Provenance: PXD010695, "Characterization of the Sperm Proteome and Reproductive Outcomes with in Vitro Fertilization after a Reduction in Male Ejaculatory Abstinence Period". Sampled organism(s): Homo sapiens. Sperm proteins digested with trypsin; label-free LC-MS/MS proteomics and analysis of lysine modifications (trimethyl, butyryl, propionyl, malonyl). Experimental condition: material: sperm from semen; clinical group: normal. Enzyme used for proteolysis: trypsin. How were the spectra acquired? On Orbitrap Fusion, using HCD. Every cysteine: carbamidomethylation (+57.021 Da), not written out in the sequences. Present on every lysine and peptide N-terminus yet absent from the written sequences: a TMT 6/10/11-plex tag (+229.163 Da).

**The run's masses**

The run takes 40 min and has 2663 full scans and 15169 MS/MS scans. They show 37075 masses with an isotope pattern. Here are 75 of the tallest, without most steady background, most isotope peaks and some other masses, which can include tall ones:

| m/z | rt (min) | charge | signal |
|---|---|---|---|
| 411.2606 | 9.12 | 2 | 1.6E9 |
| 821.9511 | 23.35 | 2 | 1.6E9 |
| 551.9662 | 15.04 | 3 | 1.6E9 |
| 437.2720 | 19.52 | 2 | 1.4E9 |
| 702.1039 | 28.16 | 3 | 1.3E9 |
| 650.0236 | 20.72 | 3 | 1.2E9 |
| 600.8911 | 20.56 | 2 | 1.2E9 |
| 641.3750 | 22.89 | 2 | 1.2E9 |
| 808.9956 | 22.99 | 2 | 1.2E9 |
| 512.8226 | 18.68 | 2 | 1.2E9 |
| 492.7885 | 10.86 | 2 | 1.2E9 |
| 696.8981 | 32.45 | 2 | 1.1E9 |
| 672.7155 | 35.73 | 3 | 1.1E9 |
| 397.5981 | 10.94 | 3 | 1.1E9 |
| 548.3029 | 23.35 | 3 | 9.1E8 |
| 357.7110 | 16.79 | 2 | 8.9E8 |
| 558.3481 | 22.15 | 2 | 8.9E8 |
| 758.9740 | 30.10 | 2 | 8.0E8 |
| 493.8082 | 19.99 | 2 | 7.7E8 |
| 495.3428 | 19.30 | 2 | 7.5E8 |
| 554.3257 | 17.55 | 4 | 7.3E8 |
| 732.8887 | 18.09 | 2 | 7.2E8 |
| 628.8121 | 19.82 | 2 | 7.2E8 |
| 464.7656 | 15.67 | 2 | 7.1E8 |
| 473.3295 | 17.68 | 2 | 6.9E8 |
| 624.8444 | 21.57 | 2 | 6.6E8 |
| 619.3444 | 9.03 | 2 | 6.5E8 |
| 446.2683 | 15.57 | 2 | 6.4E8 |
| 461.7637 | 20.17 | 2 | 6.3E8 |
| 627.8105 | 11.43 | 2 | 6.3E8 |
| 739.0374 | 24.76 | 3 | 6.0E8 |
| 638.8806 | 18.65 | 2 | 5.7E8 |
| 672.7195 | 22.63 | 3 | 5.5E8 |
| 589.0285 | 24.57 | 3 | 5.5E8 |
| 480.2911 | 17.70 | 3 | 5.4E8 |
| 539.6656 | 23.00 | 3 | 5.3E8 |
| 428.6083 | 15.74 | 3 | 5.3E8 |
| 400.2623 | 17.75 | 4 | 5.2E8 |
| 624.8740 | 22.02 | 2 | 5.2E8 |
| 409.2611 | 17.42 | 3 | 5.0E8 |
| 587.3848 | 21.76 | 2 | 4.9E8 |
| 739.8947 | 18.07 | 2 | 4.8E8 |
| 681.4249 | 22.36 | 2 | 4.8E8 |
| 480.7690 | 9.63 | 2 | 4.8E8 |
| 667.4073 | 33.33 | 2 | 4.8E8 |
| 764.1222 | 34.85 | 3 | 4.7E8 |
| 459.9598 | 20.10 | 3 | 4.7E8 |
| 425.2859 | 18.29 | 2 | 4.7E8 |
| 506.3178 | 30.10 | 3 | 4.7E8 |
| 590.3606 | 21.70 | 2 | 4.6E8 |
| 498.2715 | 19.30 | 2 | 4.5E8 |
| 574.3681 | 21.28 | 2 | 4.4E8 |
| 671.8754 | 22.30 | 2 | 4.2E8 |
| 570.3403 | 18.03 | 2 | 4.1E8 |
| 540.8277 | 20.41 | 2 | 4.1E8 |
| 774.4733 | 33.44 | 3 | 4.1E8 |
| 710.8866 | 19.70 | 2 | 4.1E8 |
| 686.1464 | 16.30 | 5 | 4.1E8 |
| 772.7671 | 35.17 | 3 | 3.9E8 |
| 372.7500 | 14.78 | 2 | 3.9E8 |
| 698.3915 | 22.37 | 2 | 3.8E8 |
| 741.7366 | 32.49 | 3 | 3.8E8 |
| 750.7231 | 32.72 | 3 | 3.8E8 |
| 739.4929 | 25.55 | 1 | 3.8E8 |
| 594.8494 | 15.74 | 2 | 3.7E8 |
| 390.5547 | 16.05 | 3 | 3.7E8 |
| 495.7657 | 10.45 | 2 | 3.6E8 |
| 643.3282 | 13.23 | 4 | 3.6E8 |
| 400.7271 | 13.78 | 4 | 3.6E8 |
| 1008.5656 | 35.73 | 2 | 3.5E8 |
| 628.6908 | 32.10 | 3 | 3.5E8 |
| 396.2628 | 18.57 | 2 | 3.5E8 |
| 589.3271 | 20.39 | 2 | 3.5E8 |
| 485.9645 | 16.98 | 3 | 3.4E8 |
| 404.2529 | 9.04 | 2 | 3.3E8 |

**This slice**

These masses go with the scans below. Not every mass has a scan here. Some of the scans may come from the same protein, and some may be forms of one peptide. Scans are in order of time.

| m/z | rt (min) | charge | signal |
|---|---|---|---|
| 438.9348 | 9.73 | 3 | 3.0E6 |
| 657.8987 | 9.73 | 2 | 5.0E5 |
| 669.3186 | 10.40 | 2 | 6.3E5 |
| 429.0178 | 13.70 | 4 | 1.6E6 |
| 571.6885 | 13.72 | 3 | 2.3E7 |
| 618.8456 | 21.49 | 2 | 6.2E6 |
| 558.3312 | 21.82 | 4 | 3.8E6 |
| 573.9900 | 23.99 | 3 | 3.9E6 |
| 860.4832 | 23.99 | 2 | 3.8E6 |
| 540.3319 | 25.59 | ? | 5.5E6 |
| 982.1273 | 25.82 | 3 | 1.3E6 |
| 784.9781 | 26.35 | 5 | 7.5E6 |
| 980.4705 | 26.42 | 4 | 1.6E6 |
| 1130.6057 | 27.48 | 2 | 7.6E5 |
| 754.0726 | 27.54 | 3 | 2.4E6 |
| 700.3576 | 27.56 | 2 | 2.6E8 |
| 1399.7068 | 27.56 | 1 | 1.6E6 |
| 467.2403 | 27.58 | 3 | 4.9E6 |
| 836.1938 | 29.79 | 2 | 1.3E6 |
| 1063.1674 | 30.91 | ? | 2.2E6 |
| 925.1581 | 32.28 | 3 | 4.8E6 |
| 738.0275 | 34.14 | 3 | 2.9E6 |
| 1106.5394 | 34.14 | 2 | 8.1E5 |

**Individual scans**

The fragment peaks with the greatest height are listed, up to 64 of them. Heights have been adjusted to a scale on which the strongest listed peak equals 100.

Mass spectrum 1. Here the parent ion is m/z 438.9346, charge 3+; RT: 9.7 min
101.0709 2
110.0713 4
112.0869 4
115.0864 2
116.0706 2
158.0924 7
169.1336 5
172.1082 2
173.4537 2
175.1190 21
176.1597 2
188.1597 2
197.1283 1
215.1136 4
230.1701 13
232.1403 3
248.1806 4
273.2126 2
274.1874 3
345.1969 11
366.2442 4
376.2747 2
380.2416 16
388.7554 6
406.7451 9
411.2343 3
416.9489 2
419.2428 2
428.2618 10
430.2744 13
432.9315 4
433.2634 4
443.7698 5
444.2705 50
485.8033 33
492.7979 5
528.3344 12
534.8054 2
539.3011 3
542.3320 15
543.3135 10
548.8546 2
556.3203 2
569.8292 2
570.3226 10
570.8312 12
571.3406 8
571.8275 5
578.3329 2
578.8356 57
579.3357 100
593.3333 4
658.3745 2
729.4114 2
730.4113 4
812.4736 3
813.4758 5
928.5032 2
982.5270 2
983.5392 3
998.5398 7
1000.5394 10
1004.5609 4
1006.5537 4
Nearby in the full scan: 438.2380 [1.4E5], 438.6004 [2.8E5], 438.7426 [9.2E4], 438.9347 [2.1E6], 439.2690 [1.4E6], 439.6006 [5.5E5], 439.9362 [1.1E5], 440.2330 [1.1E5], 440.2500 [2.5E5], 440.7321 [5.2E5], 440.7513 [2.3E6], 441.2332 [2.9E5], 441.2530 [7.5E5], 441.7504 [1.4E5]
Ion assignments: imm Q = 101.0709, imm R-NH3 = 112.0869, y1-NH3+ = 158.0924, y1+ = 175.1190, y2-NH3+ = 215.1136, cleaved tag = 230.1701, y2+ = 232.1403, b1+ = 345.1969, b3++ = 380.2416, y4-NH3+ = 411.2343, y4+ = 428.2618, p-H2O+++ = 432.9315, p-NH3+++ = 433.2634, b4++ = 444.2705, y7++ = 485.8033, b5++ = 492.7979, b6++ = 542.3320, y5+ = 556.3203
Best hit: DGKQPVGR, 99%

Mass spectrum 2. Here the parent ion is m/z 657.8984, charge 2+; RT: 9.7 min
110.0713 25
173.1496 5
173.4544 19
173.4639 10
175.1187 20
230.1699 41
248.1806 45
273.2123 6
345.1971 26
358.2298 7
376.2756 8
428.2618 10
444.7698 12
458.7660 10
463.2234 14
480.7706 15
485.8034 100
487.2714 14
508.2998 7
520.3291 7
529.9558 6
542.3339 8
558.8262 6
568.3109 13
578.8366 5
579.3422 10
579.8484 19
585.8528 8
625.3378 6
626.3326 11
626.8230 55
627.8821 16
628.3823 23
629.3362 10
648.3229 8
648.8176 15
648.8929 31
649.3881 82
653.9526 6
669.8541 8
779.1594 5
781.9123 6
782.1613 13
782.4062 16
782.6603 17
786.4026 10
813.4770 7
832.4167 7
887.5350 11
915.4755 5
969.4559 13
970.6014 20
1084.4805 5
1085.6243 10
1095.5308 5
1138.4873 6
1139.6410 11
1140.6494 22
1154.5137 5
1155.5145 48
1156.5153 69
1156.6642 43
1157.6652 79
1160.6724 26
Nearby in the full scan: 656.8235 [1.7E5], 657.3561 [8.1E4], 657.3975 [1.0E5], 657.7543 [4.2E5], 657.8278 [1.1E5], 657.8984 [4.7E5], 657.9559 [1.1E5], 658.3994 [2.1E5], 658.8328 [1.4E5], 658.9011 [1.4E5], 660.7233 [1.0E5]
Same neutral mass as scan 1, at another charge and at about the same time. Shared peaks include scan 1's b1+, b6++, y1+, y4+ and y7++.
Ion assignments: y1+ = 175.1187, cleaved tag = 230.1699, b1+ = 345.1971, y4+ = 428.2618, y7++ = 485.8034, b6++ = 542.3339, p-H2O++ = 648.8929, p-NH3++ = 649.3881, b4+ = 887.5350, y7+ = 970.6014
Best hit: DGKQPVGR, 85%

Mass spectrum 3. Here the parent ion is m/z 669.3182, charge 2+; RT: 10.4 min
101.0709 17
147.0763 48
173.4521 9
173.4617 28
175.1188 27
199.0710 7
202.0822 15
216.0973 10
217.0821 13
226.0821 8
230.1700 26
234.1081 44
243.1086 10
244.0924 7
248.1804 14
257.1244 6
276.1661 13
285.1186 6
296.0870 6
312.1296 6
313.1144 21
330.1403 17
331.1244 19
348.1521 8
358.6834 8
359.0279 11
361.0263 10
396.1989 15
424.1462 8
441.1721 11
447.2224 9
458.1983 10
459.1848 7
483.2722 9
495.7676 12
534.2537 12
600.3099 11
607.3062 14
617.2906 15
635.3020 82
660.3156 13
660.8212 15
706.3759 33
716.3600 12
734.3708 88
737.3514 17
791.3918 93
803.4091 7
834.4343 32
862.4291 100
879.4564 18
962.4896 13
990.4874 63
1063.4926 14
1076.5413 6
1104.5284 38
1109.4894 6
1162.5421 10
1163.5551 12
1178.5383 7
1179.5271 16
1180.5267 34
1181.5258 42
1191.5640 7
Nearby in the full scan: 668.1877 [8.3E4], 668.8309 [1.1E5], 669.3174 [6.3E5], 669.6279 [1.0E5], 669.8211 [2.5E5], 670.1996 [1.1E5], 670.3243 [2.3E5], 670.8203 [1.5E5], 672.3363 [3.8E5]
Ion assignments: imm Q = 101.0709, y1+ = 147.0763, int NS = 202.0822, y2-H2O+ = 216.0973, y2-NH3+ = 217.0821, cleaved tag = 230.1700, y2+ = 234.1081, int QN = 243.1086, int GAQ = 257.1244, y3-H2O+ = 330.1403, y3-NH3+ = 331.1244, y3+ = 348.1521, b2+ = 447.2224, y4-H2O+ = 458.1983, y4-NH3+ = 459.1848, b3+ = 534.2537, a4+ = 607.3062, b4-H2O+ = 617.2906, b4+ = 635.3020, p-H2O++ = 660.3156, p-H2O++ iso1 = 660.8212, a5+ = 706.3759, b5-H2O+ = 716.3600, b5+ = 734.3708, b6+ = 791.3918, a7+ = 834.4343, b7+ = 862.4291, a8+ = 962.4896, b8+ = 990.4874, a9+ = 1076.5413, b9+ = 1104.5284, b10+ = 1191.5640
Best hit: GCSTVGAQNSQ, 99%

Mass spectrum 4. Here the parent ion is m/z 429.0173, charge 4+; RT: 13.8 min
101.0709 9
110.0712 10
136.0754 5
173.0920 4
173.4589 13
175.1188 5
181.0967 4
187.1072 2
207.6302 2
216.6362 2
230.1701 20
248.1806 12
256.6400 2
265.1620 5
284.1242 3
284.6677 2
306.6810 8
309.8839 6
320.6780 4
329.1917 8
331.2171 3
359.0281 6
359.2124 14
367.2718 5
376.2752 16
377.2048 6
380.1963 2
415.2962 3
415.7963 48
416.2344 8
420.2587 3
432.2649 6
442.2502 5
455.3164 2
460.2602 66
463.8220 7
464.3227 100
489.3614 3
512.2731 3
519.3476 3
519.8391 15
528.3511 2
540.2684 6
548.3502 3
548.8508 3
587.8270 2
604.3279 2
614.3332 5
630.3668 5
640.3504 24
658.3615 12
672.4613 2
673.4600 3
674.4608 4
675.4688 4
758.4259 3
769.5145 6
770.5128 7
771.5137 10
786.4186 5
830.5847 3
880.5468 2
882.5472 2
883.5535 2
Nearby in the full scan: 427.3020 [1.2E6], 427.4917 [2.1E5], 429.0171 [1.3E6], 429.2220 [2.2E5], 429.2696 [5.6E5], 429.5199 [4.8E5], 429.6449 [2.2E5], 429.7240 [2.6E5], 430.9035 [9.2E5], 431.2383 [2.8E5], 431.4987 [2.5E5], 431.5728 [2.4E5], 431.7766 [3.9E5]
Ion assignments: imm Q = 101.0709, cleaved tag = 230.1701, y4+++ = 309.8839, a1+ = 331.2171, b1+ = 359.2124, y2++ = 367.2718, y1+ = 376.2752, y3++ = 415.7963, a2+ = 432.2649, b2-H2O+ = 442.2502, int PK = 455.3164, b2+ = 460.2602, y4++ = 464.3227, y5-NH3++ = 519.8391, y5++ = 528.3511, a4+ = 630.3668, b4-H2O+ = 640.3504, b4+ = 658.3615, a5+ = 758.4259, b5+ = 786.4186, y3+ = 830.5847
Best hit: ETPTQPPKK, 99%

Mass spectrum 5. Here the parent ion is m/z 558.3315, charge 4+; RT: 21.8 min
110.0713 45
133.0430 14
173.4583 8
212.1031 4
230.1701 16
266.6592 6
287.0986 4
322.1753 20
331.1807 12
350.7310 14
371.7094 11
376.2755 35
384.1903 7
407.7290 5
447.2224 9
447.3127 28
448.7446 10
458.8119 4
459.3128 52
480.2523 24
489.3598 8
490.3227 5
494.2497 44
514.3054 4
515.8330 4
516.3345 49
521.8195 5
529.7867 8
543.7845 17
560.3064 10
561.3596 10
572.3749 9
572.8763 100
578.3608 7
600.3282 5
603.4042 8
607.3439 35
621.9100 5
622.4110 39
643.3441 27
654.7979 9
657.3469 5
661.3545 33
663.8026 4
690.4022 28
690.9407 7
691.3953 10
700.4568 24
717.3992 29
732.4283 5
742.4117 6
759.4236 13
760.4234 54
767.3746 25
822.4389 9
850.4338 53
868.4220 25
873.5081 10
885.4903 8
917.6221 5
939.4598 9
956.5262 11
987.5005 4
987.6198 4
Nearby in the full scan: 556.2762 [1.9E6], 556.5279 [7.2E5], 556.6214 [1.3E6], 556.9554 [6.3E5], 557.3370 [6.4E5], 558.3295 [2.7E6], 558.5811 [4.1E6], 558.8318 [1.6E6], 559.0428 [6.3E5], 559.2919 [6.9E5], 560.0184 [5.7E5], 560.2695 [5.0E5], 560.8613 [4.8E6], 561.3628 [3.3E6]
Ion assignments: imm H = 110.0713, imm C(cam) = 133.0430, int NP = 212.1031, cleaved tag = 230.1701, y1+ = 376.2755, y4++ = 459.3128, b2+ = 490.3227, b6++ = 494.2497, y9+++ = 514.3054, y5++ = 516.3345, b7++ = 543.7845, b3+ = 561.3596, y6++ = 572.8763, b8++ = 600.3282, y7++ = 622.4110, b9++ = 657.3469, b4+ = 690.4022, y8++ = 690.9407, a5+ = 822.4389, b5+ = 850.4338, y4+ = 917.6221, b6+ = 987.5005
Best hit: LFAECHVINPSKK, 99%

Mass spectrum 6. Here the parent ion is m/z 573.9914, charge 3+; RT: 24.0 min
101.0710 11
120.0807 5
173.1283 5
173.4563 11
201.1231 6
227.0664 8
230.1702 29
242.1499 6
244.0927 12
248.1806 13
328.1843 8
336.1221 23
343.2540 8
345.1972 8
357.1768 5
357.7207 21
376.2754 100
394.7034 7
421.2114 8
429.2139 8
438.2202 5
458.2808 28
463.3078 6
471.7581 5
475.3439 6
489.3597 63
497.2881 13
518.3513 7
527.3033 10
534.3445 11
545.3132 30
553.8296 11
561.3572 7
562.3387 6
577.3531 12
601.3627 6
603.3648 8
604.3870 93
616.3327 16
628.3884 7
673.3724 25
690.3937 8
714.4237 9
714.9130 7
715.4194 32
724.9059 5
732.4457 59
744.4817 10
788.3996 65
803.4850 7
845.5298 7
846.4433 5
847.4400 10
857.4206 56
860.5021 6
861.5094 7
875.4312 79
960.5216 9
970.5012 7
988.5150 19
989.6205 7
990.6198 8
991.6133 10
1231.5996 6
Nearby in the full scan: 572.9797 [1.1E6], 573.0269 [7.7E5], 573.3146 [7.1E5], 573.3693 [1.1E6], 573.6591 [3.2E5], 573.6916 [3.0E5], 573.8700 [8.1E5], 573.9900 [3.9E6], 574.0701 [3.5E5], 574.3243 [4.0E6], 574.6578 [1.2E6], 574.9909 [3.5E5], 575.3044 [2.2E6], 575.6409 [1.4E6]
Ion assignments: imm Q = 101.0710, int IS-CO = 173.1283, int IS = 201.1231, cleaved tag = 230.1702, int LQ = 242.1499, int QD = 244.0927, b1+ = 345.1972, int LQD = 357.1768, y4-H2O++ = 357.7207, y1+ = 376.2754, b2+ = 458.2808, y2+ = 489.3597, b3-H2O+ = 527.3033, b3+ = 545.3132, y3+ = 604.3870, b4+ = 673.3724, y4-NH3+ = 715.4194, y4+ = 732.4457, b5+ = 788.3996, y5+ = 845.5298, a6+ = 847.4400, b6-H2O+ = 857.4206, b6+ = 875.4312, a7+ = 960.5216, b7-H2O+ = 970.5012, b7+ = 988.5150, b9+ = 1231.5996
Best hit: DISQDSLQDIK, 99%

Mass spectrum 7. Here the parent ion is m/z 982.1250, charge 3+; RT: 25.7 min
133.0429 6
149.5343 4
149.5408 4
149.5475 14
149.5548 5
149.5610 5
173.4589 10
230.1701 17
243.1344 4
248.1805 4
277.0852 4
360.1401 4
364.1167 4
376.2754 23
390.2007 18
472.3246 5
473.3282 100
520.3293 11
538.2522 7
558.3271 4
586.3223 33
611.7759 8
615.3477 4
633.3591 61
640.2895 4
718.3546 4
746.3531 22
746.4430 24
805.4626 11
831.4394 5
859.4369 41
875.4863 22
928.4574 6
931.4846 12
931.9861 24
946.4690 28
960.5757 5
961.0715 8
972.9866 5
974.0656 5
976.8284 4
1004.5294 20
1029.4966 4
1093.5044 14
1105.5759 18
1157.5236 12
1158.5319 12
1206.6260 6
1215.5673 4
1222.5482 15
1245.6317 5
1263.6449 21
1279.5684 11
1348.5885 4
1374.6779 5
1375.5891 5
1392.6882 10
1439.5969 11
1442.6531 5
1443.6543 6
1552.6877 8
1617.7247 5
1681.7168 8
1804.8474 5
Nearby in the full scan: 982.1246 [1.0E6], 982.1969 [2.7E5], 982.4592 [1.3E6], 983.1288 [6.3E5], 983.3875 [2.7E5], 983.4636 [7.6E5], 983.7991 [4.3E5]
Ion assignments: imm C(cam) = 133.0429, cleaved tag = 230.1701, int LE = 243.1344, int M[+15.9949]E = 277.0852, int TEE = 360.1401, int SM[+15.9949]E = 364.1167, y1+ = 376.2754, b1+ = 390.2007, y2+ = 473.3282, a3+ = 558.3271, b3+ = 586.3223, y3-H2O+ = 615.3477, y3+ = 633.3591, a4+ = 718.3546, b4+ = 746.3531, y4+ = 746.4430, a5+ = 831.4394, b5+ = 859.4369, y5+ = 875.4863, b6-H2O+ = 928.4574, b6+ = 946.4690, y6+ = 1004.5294, b7+ = 1093.5044, y7+ = 1105.5759, y8+ = 1206.6260, b9-CH4SO+ = 1215.5673, b8+ = 1222.5482, y9-H2O+ = 1245.6317, y9+ = 1263.6449, b9+ = 1279.5684, y10-H2O+ = 1374.6779, y10+ = 1392.6882, b10+ = 1439.5969, b11+ = 1552.6877, b12-CH4SO+ = 1617.7247, b12+ = 1681.7168
Best hit: CPVCLSM[+15.9949]EGCLEGTTEEICPK, 99%

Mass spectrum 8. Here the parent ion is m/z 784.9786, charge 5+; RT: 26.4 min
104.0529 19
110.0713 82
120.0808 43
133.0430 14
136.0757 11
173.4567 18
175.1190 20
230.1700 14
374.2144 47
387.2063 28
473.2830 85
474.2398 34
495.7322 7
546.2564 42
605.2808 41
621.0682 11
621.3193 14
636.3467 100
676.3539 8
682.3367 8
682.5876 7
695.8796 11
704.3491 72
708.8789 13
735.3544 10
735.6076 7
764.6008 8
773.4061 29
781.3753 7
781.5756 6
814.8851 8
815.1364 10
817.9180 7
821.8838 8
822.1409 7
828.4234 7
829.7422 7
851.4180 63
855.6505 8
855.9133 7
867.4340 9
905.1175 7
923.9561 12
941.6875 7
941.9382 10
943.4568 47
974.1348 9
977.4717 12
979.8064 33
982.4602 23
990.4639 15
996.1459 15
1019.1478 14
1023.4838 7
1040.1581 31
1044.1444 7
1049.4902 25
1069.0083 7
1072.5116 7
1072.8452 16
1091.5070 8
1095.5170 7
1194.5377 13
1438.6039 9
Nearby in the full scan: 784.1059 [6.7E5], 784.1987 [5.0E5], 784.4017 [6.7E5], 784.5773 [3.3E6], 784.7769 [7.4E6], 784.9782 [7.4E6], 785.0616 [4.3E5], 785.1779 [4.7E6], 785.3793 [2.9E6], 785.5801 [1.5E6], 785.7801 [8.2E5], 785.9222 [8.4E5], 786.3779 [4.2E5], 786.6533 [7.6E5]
Ion assignments: imm M = 104.0529, imm H = 110.0713, imm F = 120.0808, imm C(cam) = 133.0430, imm Y = 136.0757, y1+ = 175.1190, cleaved tag = 230.1700, y4+ = 374.2144, y7++ = 387.2063, y5+ = 473.2830, b2+ = 474.2398, y9++ = 495.7322, y10++ = 546.2564, b3+ = 605.2808, y6+ = 636.3467, a4+ = 676.3539, b4+ = 704.3491, y7+ = 773.4061, b5+ = 851.4180, b18+++ = 905.1175, b19+++ = 943.4568, y23+++ = 979.8064, b6+ = 982.4602, y9+ = 990.4639, b21+++ = 996.1459, y24+++ = 1023.4838, b22+++ = 1049.4902, y25+++ = 1072.5116, y25+++ iso1 = 1072.8452, y10+ = 1091.5070, b8+ = 1194.5377, b10+ = 1438.6039
Best hit: EDMVFMPDEDERKEYILNDTGCHYVGAAR selected as M+2, 95%

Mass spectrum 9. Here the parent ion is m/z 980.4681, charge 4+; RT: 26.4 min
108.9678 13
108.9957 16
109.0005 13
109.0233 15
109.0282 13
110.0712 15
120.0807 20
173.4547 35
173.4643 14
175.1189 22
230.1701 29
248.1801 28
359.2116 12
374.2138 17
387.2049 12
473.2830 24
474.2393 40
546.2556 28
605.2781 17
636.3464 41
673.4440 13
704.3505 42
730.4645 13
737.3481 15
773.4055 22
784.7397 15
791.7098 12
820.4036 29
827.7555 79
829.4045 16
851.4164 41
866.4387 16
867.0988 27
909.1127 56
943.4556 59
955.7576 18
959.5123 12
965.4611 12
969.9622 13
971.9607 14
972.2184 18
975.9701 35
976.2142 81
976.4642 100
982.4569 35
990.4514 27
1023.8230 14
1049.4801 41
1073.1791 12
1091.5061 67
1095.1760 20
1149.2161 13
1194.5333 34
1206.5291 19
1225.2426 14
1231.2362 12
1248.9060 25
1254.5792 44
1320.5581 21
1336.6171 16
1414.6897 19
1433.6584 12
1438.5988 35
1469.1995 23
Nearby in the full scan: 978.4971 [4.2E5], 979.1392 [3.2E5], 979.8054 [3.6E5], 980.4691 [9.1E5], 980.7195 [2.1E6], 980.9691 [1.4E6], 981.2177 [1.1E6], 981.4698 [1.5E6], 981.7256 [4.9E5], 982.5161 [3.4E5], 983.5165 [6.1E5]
Ion assignments: imm H = 110.0712, imm F = 120.0807, y1+ = 175.1189, cleaved tag = 230.1701, b1+ = 359.2116, y4+ = 374.2138, y7++ = 387.2049, y5+ = 473.2830, b2+ = 474.2393, y10++ = 546.2556, b3+ = 605.2781, y6+ = 636.3464, b4+ = 704.3505, b14+++ = 737.3481, y7+ = 773.4055, y18+++ = 784.7397, b15+++ = 791.7098, y19+++ = 827.7555, b16+++ = 829.4045, b5+ = 851.4164, b17+++ = 867.0988, y21+++ = 909.1127, b19+++ = 943.4556, p-H2O++++ = 975.9701, p-NH3++++ = 976.2142, p-NH3++++ iso1 = 976.4642, b6+ = 982.4569, y9+ = 990.4514, b22+++ = 1049.4801, y10+ = 1091.5061, b23+++ = 1095.1760, y27+++ = 1149.2161, b8+ = 1194.5333, y11+ = 1206.5291, b27+++ = 1225.2426, b28+++ = 1248.9060, b19++ = 1414.6897, y13+ = 1433.6584, b10+ = 1438.5988, y23++ = 1469.1995
Best hit: EDMVFMPDEDERKEYILNDTGCHYVGAAR, 99%

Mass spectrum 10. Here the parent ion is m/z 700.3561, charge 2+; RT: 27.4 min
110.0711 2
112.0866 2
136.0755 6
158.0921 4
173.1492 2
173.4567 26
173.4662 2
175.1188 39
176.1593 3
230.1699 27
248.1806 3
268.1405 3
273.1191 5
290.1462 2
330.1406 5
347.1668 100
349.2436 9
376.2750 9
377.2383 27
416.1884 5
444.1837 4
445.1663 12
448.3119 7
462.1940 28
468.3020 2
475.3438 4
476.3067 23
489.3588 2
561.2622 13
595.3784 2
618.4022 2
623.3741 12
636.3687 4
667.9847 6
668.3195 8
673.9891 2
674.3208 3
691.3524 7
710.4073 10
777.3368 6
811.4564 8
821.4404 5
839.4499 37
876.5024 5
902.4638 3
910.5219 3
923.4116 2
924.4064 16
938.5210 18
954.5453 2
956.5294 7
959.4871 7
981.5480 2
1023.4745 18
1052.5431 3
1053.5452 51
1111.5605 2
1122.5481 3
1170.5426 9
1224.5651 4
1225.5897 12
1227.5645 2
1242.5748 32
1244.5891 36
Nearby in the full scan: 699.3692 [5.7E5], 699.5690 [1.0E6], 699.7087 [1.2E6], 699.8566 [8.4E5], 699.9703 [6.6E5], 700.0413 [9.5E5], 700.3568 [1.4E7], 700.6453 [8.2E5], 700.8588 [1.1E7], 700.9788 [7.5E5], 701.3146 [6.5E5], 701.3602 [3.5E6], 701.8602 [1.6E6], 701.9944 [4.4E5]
Ion assignments: imm R-NH3 = 112.0866, y1-NH3+ = 158.0921, y1+ = 175.1188, cleaved tag = 230.1699, y2-NH3+ = 273.1191, y2+ = 290.1462, y3-NH3+ = 330.1406, y3+ = 347.1668, a1+ = 349.2436, b1+ = 377.2383, y4-H2O+ = 444.1837, y4-NH3+ = 445.1663, a2+ = 448.3119, y4+ = 462.1940, b2+ = 476.3067, y5+ = 561.2622, a3+ = 595.3784, b3+ = 623.3741, p-H2O++ = 691.3524, b4+ = 710.4073, y7+ = 777.3368, a5+ = 811.4564, b5-H2O+ = 821.4404, b5+ = 839.4499, a6+ = 910.5219, y8+ = 924.4064, b6+ = 938.5210, y9+ = 1023.4745, b7+ = 1053.5452, b9+ = 1225.5897
Best hit: FVFSEVN[+0.9840]GDR, 99%

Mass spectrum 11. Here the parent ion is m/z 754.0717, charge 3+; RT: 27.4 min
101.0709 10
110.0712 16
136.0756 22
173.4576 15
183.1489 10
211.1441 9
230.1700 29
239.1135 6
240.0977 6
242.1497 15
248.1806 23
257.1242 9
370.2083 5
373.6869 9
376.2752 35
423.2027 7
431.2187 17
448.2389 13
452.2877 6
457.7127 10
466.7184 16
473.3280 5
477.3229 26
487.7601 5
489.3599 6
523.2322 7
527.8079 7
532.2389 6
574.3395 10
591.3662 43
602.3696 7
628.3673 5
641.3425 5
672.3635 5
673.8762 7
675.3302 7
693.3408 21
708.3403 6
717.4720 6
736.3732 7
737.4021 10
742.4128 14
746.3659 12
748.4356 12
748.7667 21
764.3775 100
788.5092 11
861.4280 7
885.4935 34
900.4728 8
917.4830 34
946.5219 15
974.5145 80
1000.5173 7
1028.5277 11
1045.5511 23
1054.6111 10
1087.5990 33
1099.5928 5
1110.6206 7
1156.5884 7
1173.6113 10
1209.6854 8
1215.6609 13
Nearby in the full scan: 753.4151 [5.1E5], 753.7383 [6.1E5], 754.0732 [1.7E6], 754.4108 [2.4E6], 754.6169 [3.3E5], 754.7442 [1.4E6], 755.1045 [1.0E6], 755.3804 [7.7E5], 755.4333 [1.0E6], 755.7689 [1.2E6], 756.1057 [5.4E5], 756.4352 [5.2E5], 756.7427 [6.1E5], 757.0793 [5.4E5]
Ion assignments: imm Q = 101.0709, imm Y = 136.0756, int PI-CO = 183.1489, int PI = 211.1441, cleaved tag = 230.1700, int LQ = 242.1497, int QQ = 257.1242, int LQQ = 370.2083, y1+ = 376.2752, b1+ = 448.2389, int PILQ = 452.2877, y2+ = 477.3229, y3-NH3+ = 574.3395, y3+ = 591.3662, b4-H2O+ = 675.3302, b4+ = 693.3408, y4-NH3+ = 737.4021, b5-H2O+ = 746.3659, b5+ = 764.3775, b6+ = 861.4280, y5-NH3+ = 900.4728, a7+ = 946.5219, b7+ = 974.5145, y6-NH3+ = 1028.5277, y6+ = 1045.5511, b8+ = 1087.5990, y7-NH3+ = 1156.5884, y7+ = 1173.6113, b9+ = 1215.6609
Best hit: W[+31.9898]TGSAPILQQYYNTK, 90%

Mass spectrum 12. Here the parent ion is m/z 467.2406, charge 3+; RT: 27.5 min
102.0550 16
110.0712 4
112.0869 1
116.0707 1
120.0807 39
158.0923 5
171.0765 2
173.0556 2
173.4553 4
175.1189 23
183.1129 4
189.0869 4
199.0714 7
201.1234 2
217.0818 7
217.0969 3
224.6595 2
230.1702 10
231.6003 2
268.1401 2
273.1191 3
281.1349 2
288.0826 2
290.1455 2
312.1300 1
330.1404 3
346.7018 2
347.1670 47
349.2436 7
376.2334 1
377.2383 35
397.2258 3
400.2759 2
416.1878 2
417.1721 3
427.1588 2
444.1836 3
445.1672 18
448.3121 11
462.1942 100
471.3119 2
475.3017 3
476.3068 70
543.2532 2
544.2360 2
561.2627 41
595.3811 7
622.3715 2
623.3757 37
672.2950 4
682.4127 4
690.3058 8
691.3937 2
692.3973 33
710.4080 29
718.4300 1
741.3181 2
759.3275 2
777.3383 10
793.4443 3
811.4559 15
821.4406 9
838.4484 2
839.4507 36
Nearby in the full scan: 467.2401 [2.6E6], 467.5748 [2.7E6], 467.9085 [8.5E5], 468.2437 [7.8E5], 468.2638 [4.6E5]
The same neutral mass as scan 10, at another charge and at about the same time. Shared peaks include scan 10's b4+, b5+, y1+, y2+, y3+, y4+, y5+ and y7+.
Ion assignments: imm E = 102.0550, imm R-NH3 = 112.0869, imm F = 120.0807, y1-NH3+ = 158.0923, int N[+0.9840]G = 173.0556, y1+ = 175.1189, int SE-CO = 189.0869, int SE-H2O = 199.0714, int SE = 217.0818, cleaved tag = 230.1702, y4++ = 231.6003, y2-NH3+ = 273.1191, y5++ = 281.1349, int N[+0.9840]GD = 288.0826, y2+ = 290.1455, y3-NH3+ = 330.1404, y3+ = 347.1670, a1+ = 349.2436, b1+ = 377.2383, y4-H2O+ = 444.1836, y4-NH3+ = 445.1672, a2+ = 448.3121, y4+ = 462.1942, b2+ = 476.3068, y5-H2O+ = 543.2532, y5-NH3+ = 544.2360, y5+ = 561.2627, a3+ = 595.3811, b3+ = 623.3757, y6-H2O+ = 672.2950, a4+ = 682.4127, y6+ = 690.3058, b4-H2O+ = 692.3973, b4+ = 710.4080, y7-H2O+ = 759.3275, y7+ = 777.3383, a5+ = 811.4559, b5-H2O+ = 821.4406, b5+ = 839.4507
Best hit: FVFSEVN[+0.9840]GDR, 99%

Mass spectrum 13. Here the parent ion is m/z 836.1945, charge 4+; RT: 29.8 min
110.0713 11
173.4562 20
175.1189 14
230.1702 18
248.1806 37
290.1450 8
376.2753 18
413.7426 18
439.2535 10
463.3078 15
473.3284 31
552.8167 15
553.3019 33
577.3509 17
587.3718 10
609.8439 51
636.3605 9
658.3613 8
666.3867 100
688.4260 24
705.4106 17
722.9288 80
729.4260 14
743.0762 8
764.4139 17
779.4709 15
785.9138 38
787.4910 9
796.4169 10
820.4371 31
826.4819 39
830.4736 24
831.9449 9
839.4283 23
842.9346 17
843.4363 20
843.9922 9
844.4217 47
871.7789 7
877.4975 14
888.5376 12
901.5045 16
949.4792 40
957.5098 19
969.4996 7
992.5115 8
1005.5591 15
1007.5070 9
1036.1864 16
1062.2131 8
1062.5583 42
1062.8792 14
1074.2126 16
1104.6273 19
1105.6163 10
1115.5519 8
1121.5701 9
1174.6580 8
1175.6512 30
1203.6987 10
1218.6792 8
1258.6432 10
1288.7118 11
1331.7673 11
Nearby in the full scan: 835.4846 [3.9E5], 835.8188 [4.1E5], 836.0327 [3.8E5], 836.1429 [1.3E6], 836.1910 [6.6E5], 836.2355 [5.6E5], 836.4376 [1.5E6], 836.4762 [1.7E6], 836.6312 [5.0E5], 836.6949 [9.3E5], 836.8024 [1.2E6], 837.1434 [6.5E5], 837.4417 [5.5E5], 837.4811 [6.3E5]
Ion assignments: none
Best hit: none found

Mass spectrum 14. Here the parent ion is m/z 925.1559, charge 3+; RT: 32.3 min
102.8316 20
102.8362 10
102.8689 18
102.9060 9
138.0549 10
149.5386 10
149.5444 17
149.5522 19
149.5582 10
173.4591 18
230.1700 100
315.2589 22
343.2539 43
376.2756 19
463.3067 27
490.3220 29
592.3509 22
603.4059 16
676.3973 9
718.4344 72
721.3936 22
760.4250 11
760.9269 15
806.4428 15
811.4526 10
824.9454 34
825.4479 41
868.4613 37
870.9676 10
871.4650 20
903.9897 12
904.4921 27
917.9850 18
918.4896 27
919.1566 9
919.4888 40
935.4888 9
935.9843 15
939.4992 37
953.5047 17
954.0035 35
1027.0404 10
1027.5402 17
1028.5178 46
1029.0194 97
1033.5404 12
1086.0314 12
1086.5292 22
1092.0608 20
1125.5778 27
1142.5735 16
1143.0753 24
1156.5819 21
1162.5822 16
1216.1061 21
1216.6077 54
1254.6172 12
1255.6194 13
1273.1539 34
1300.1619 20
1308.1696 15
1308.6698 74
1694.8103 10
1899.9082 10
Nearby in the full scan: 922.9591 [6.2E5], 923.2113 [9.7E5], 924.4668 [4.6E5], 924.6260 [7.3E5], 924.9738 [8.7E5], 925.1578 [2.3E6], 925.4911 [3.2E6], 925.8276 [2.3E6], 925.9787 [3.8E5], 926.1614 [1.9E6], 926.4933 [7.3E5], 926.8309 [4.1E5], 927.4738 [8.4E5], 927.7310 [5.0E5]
Ion assignments: cleaved tag = 230.1700, a1+ = 315.2589, b1+ = 343.2539, y1+ = 376.2756, y2+ = 463.3067, b2+ = 490.3220, y3+ = 592.3509, b3+ = 603.4059, b4+ = 718.4344, y4+ = 721.3936, b9++ = 760.4250, b9++ iso1 = 760.9269, y9++ = 806.4428, b10++ = 824.9454, b10++ iso1 = 825.4479, y5+ = 868.4613, y10++ = 870.9676, b6+ = 904.4921, b11++ = 917.9850, b11++ iso1 = 918.4896, p-H2O+++ = 919.1566, p-NH3+++ = 919.4888, y11++ = 935.4888, y11++ iso1 = 935.9843, y6+ = 939.4992, b12++ = 953.5047, b12++ iso1 = 954.0035, b13++ = 1027.0404, b13++ iso1 = 1027.5402, y13++ = 1028.5178, y13++ iso1 = 1029.0194, b7+ = 1033.5404, y14++ = 1086.0314, y14++ iso1 = 1086.5292, y7+ = 1125.5778, y15++ = 1142.5735, y15++ iso1 = 1143.0753, b8+ = 1162.5822, y16++ = 1216.1061, y16++ iso1 = 1216.6077, y8+ = 1254.6172, y8+ iso1 = 1255.6194
Best hit: LFLDGEEEKEWAFEESK, 99%

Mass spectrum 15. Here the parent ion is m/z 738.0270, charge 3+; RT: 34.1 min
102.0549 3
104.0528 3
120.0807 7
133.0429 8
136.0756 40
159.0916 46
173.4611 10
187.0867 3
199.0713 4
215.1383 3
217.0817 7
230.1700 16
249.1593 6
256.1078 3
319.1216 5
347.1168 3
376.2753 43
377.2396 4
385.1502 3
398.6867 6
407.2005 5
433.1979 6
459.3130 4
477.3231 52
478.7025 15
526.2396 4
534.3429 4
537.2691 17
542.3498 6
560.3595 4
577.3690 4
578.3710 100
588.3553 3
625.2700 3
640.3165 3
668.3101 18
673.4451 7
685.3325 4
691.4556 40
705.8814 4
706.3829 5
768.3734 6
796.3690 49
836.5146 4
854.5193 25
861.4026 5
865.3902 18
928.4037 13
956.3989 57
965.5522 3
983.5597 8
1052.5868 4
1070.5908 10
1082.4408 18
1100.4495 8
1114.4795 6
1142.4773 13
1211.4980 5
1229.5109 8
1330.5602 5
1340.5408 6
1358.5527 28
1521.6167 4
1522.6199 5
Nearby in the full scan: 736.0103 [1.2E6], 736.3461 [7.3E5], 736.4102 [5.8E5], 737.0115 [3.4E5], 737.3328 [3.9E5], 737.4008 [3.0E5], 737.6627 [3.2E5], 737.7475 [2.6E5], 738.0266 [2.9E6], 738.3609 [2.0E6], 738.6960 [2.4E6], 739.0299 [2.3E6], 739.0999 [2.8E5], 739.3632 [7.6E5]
Ion assignments: imm E = 102.0549, imm M = 104.0528, imm F = 120.0807, imm C(cam) = 133.0429, imm Y = 136.0756, imm W = 159.0916, int SE-H2O = 199.0713, int LT = 215.1383, int SE = 217.0817, cleaved tag = 230.1700, int CW-CO = 319.1216, int CW = 347.1168, y1+ = 376.2753, b1+ = 377.2396, y2-H2O+ = 459.3130, y2+ = 477.3231, b2+ = 537.2691, y3-H2O+ = 560.3595, y3+ = 578.3710, a3+ = 640.3165, b3+ = 668.3101, y4-H2O+ = 673.4451, y4+ = 691.4556, a4+ = 768.3734, b4+ = 796.3690, y5-H2O+ = 836.5146, y5+ = 854.5193, a5+ = 928.4037, b5+ = 956.3989, y6-H2O+ = 965.5522, y6+ = 983.5597, y7-H2O+ = 1052.5868, y7+ = 1070.5908, a6+ = 1114.4795, b6+ = 1142.4773, b7-H2O+ = 1211.4980, b7+ = 1229.5109, a8+ = 1330.5602, b8-H2O+ = 1340.5408, b8+ = 1358.5527, b9+ = 1521.6167, b9+ iso1 = 1522.6199
Best hit: FCMQCWSEYLTTK, 99%

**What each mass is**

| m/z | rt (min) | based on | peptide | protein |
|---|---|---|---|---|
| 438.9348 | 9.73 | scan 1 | DGKQPVGR | AKR7A2 (or a close relative) |
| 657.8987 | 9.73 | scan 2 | DGKQPVGR | AKR7A2 (or a close relative) |
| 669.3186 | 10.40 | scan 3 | GCSTVGAQNSQ | CD177 |
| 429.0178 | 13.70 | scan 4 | ETPTQPPKK | LRRC37A (or a close relative) |
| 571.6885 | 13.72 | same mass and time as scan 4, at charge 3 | ETPTQPPKK | LRRC37A (or a close relative) |
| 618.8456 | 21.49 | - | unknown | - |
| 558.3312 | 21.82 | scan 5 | LFAECHVINPSKK | ARIH1 |
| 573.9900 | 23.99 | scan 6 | DISQDSLQDIK | ARIH1 |
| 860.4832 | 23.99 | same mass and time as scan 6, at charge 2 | DISQDSLQDIK | ARIH1 |
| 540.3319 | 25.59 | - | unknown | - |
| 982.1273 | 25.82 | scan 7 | CPVCLSM[+15.9949]EGCLEGTTEEICPK | CD177 |
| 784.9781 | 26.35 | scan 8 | EDMVFMPDEDERKEYILNDTGCHYVGAAR selected as M+2 | TGM4 |
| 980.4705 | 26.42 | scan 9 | EDMVFMPDEDERKEYILNDTGCHYVGAAR | TGM4 |
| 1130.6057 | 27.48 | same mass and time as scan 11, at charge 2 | W[+31.9898]TGSAPILQQYYNTK | TGM4 |
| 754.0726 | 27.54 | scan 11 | W[+31.9898]TGSAPILQQYYNTK | TGM4 |
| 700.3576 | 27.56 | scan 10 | FVFSEVN[+0.9840]GDR | TGM4 |
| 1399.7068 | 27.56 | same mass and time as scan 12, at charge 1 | FVFSEVN[+0.9840]GDR | TGM4 |
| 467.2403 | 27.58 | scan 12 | FVFSEVN[+0.9840]GDR | TGM4 |
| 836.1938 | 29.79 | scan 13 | unknown | - |
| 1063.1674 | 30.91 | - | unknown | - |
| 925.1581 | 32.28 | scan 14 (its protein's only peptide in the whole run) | LFLDGEEEKEWAFEESK | AASDHPPT (rests on one peptide) |
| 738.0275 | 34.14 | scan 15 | FCMQCWSEYLTTK | ARIH1 |
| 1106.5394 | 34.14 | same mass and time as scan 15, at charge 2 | FCMQCWSEYLTTK | ARIH1 |

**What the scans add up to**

- Scans 3 and 7: 2 peptides of CD177 antigen (CD177, Q8N6Q3). These scans cover residues 133-153 and 264-274 of its 437 residues.
- Scans 5, 6 and 15: 3 peptides of E3 ubiquitin-protein ligase ARIH1 (ARIH1, Q9Y4X5). These scans cover residues 157-169, 207-219 and 512-522 of its 557 residues.
- Scans 8, 9, 10, 11 and 12: 3 peptides of Protein-glutamine gamma-glutamyltransferase 4 (TGM4, P49221). These scans cover residues 144-172, 246-260 and 384-393 of its 684 residues.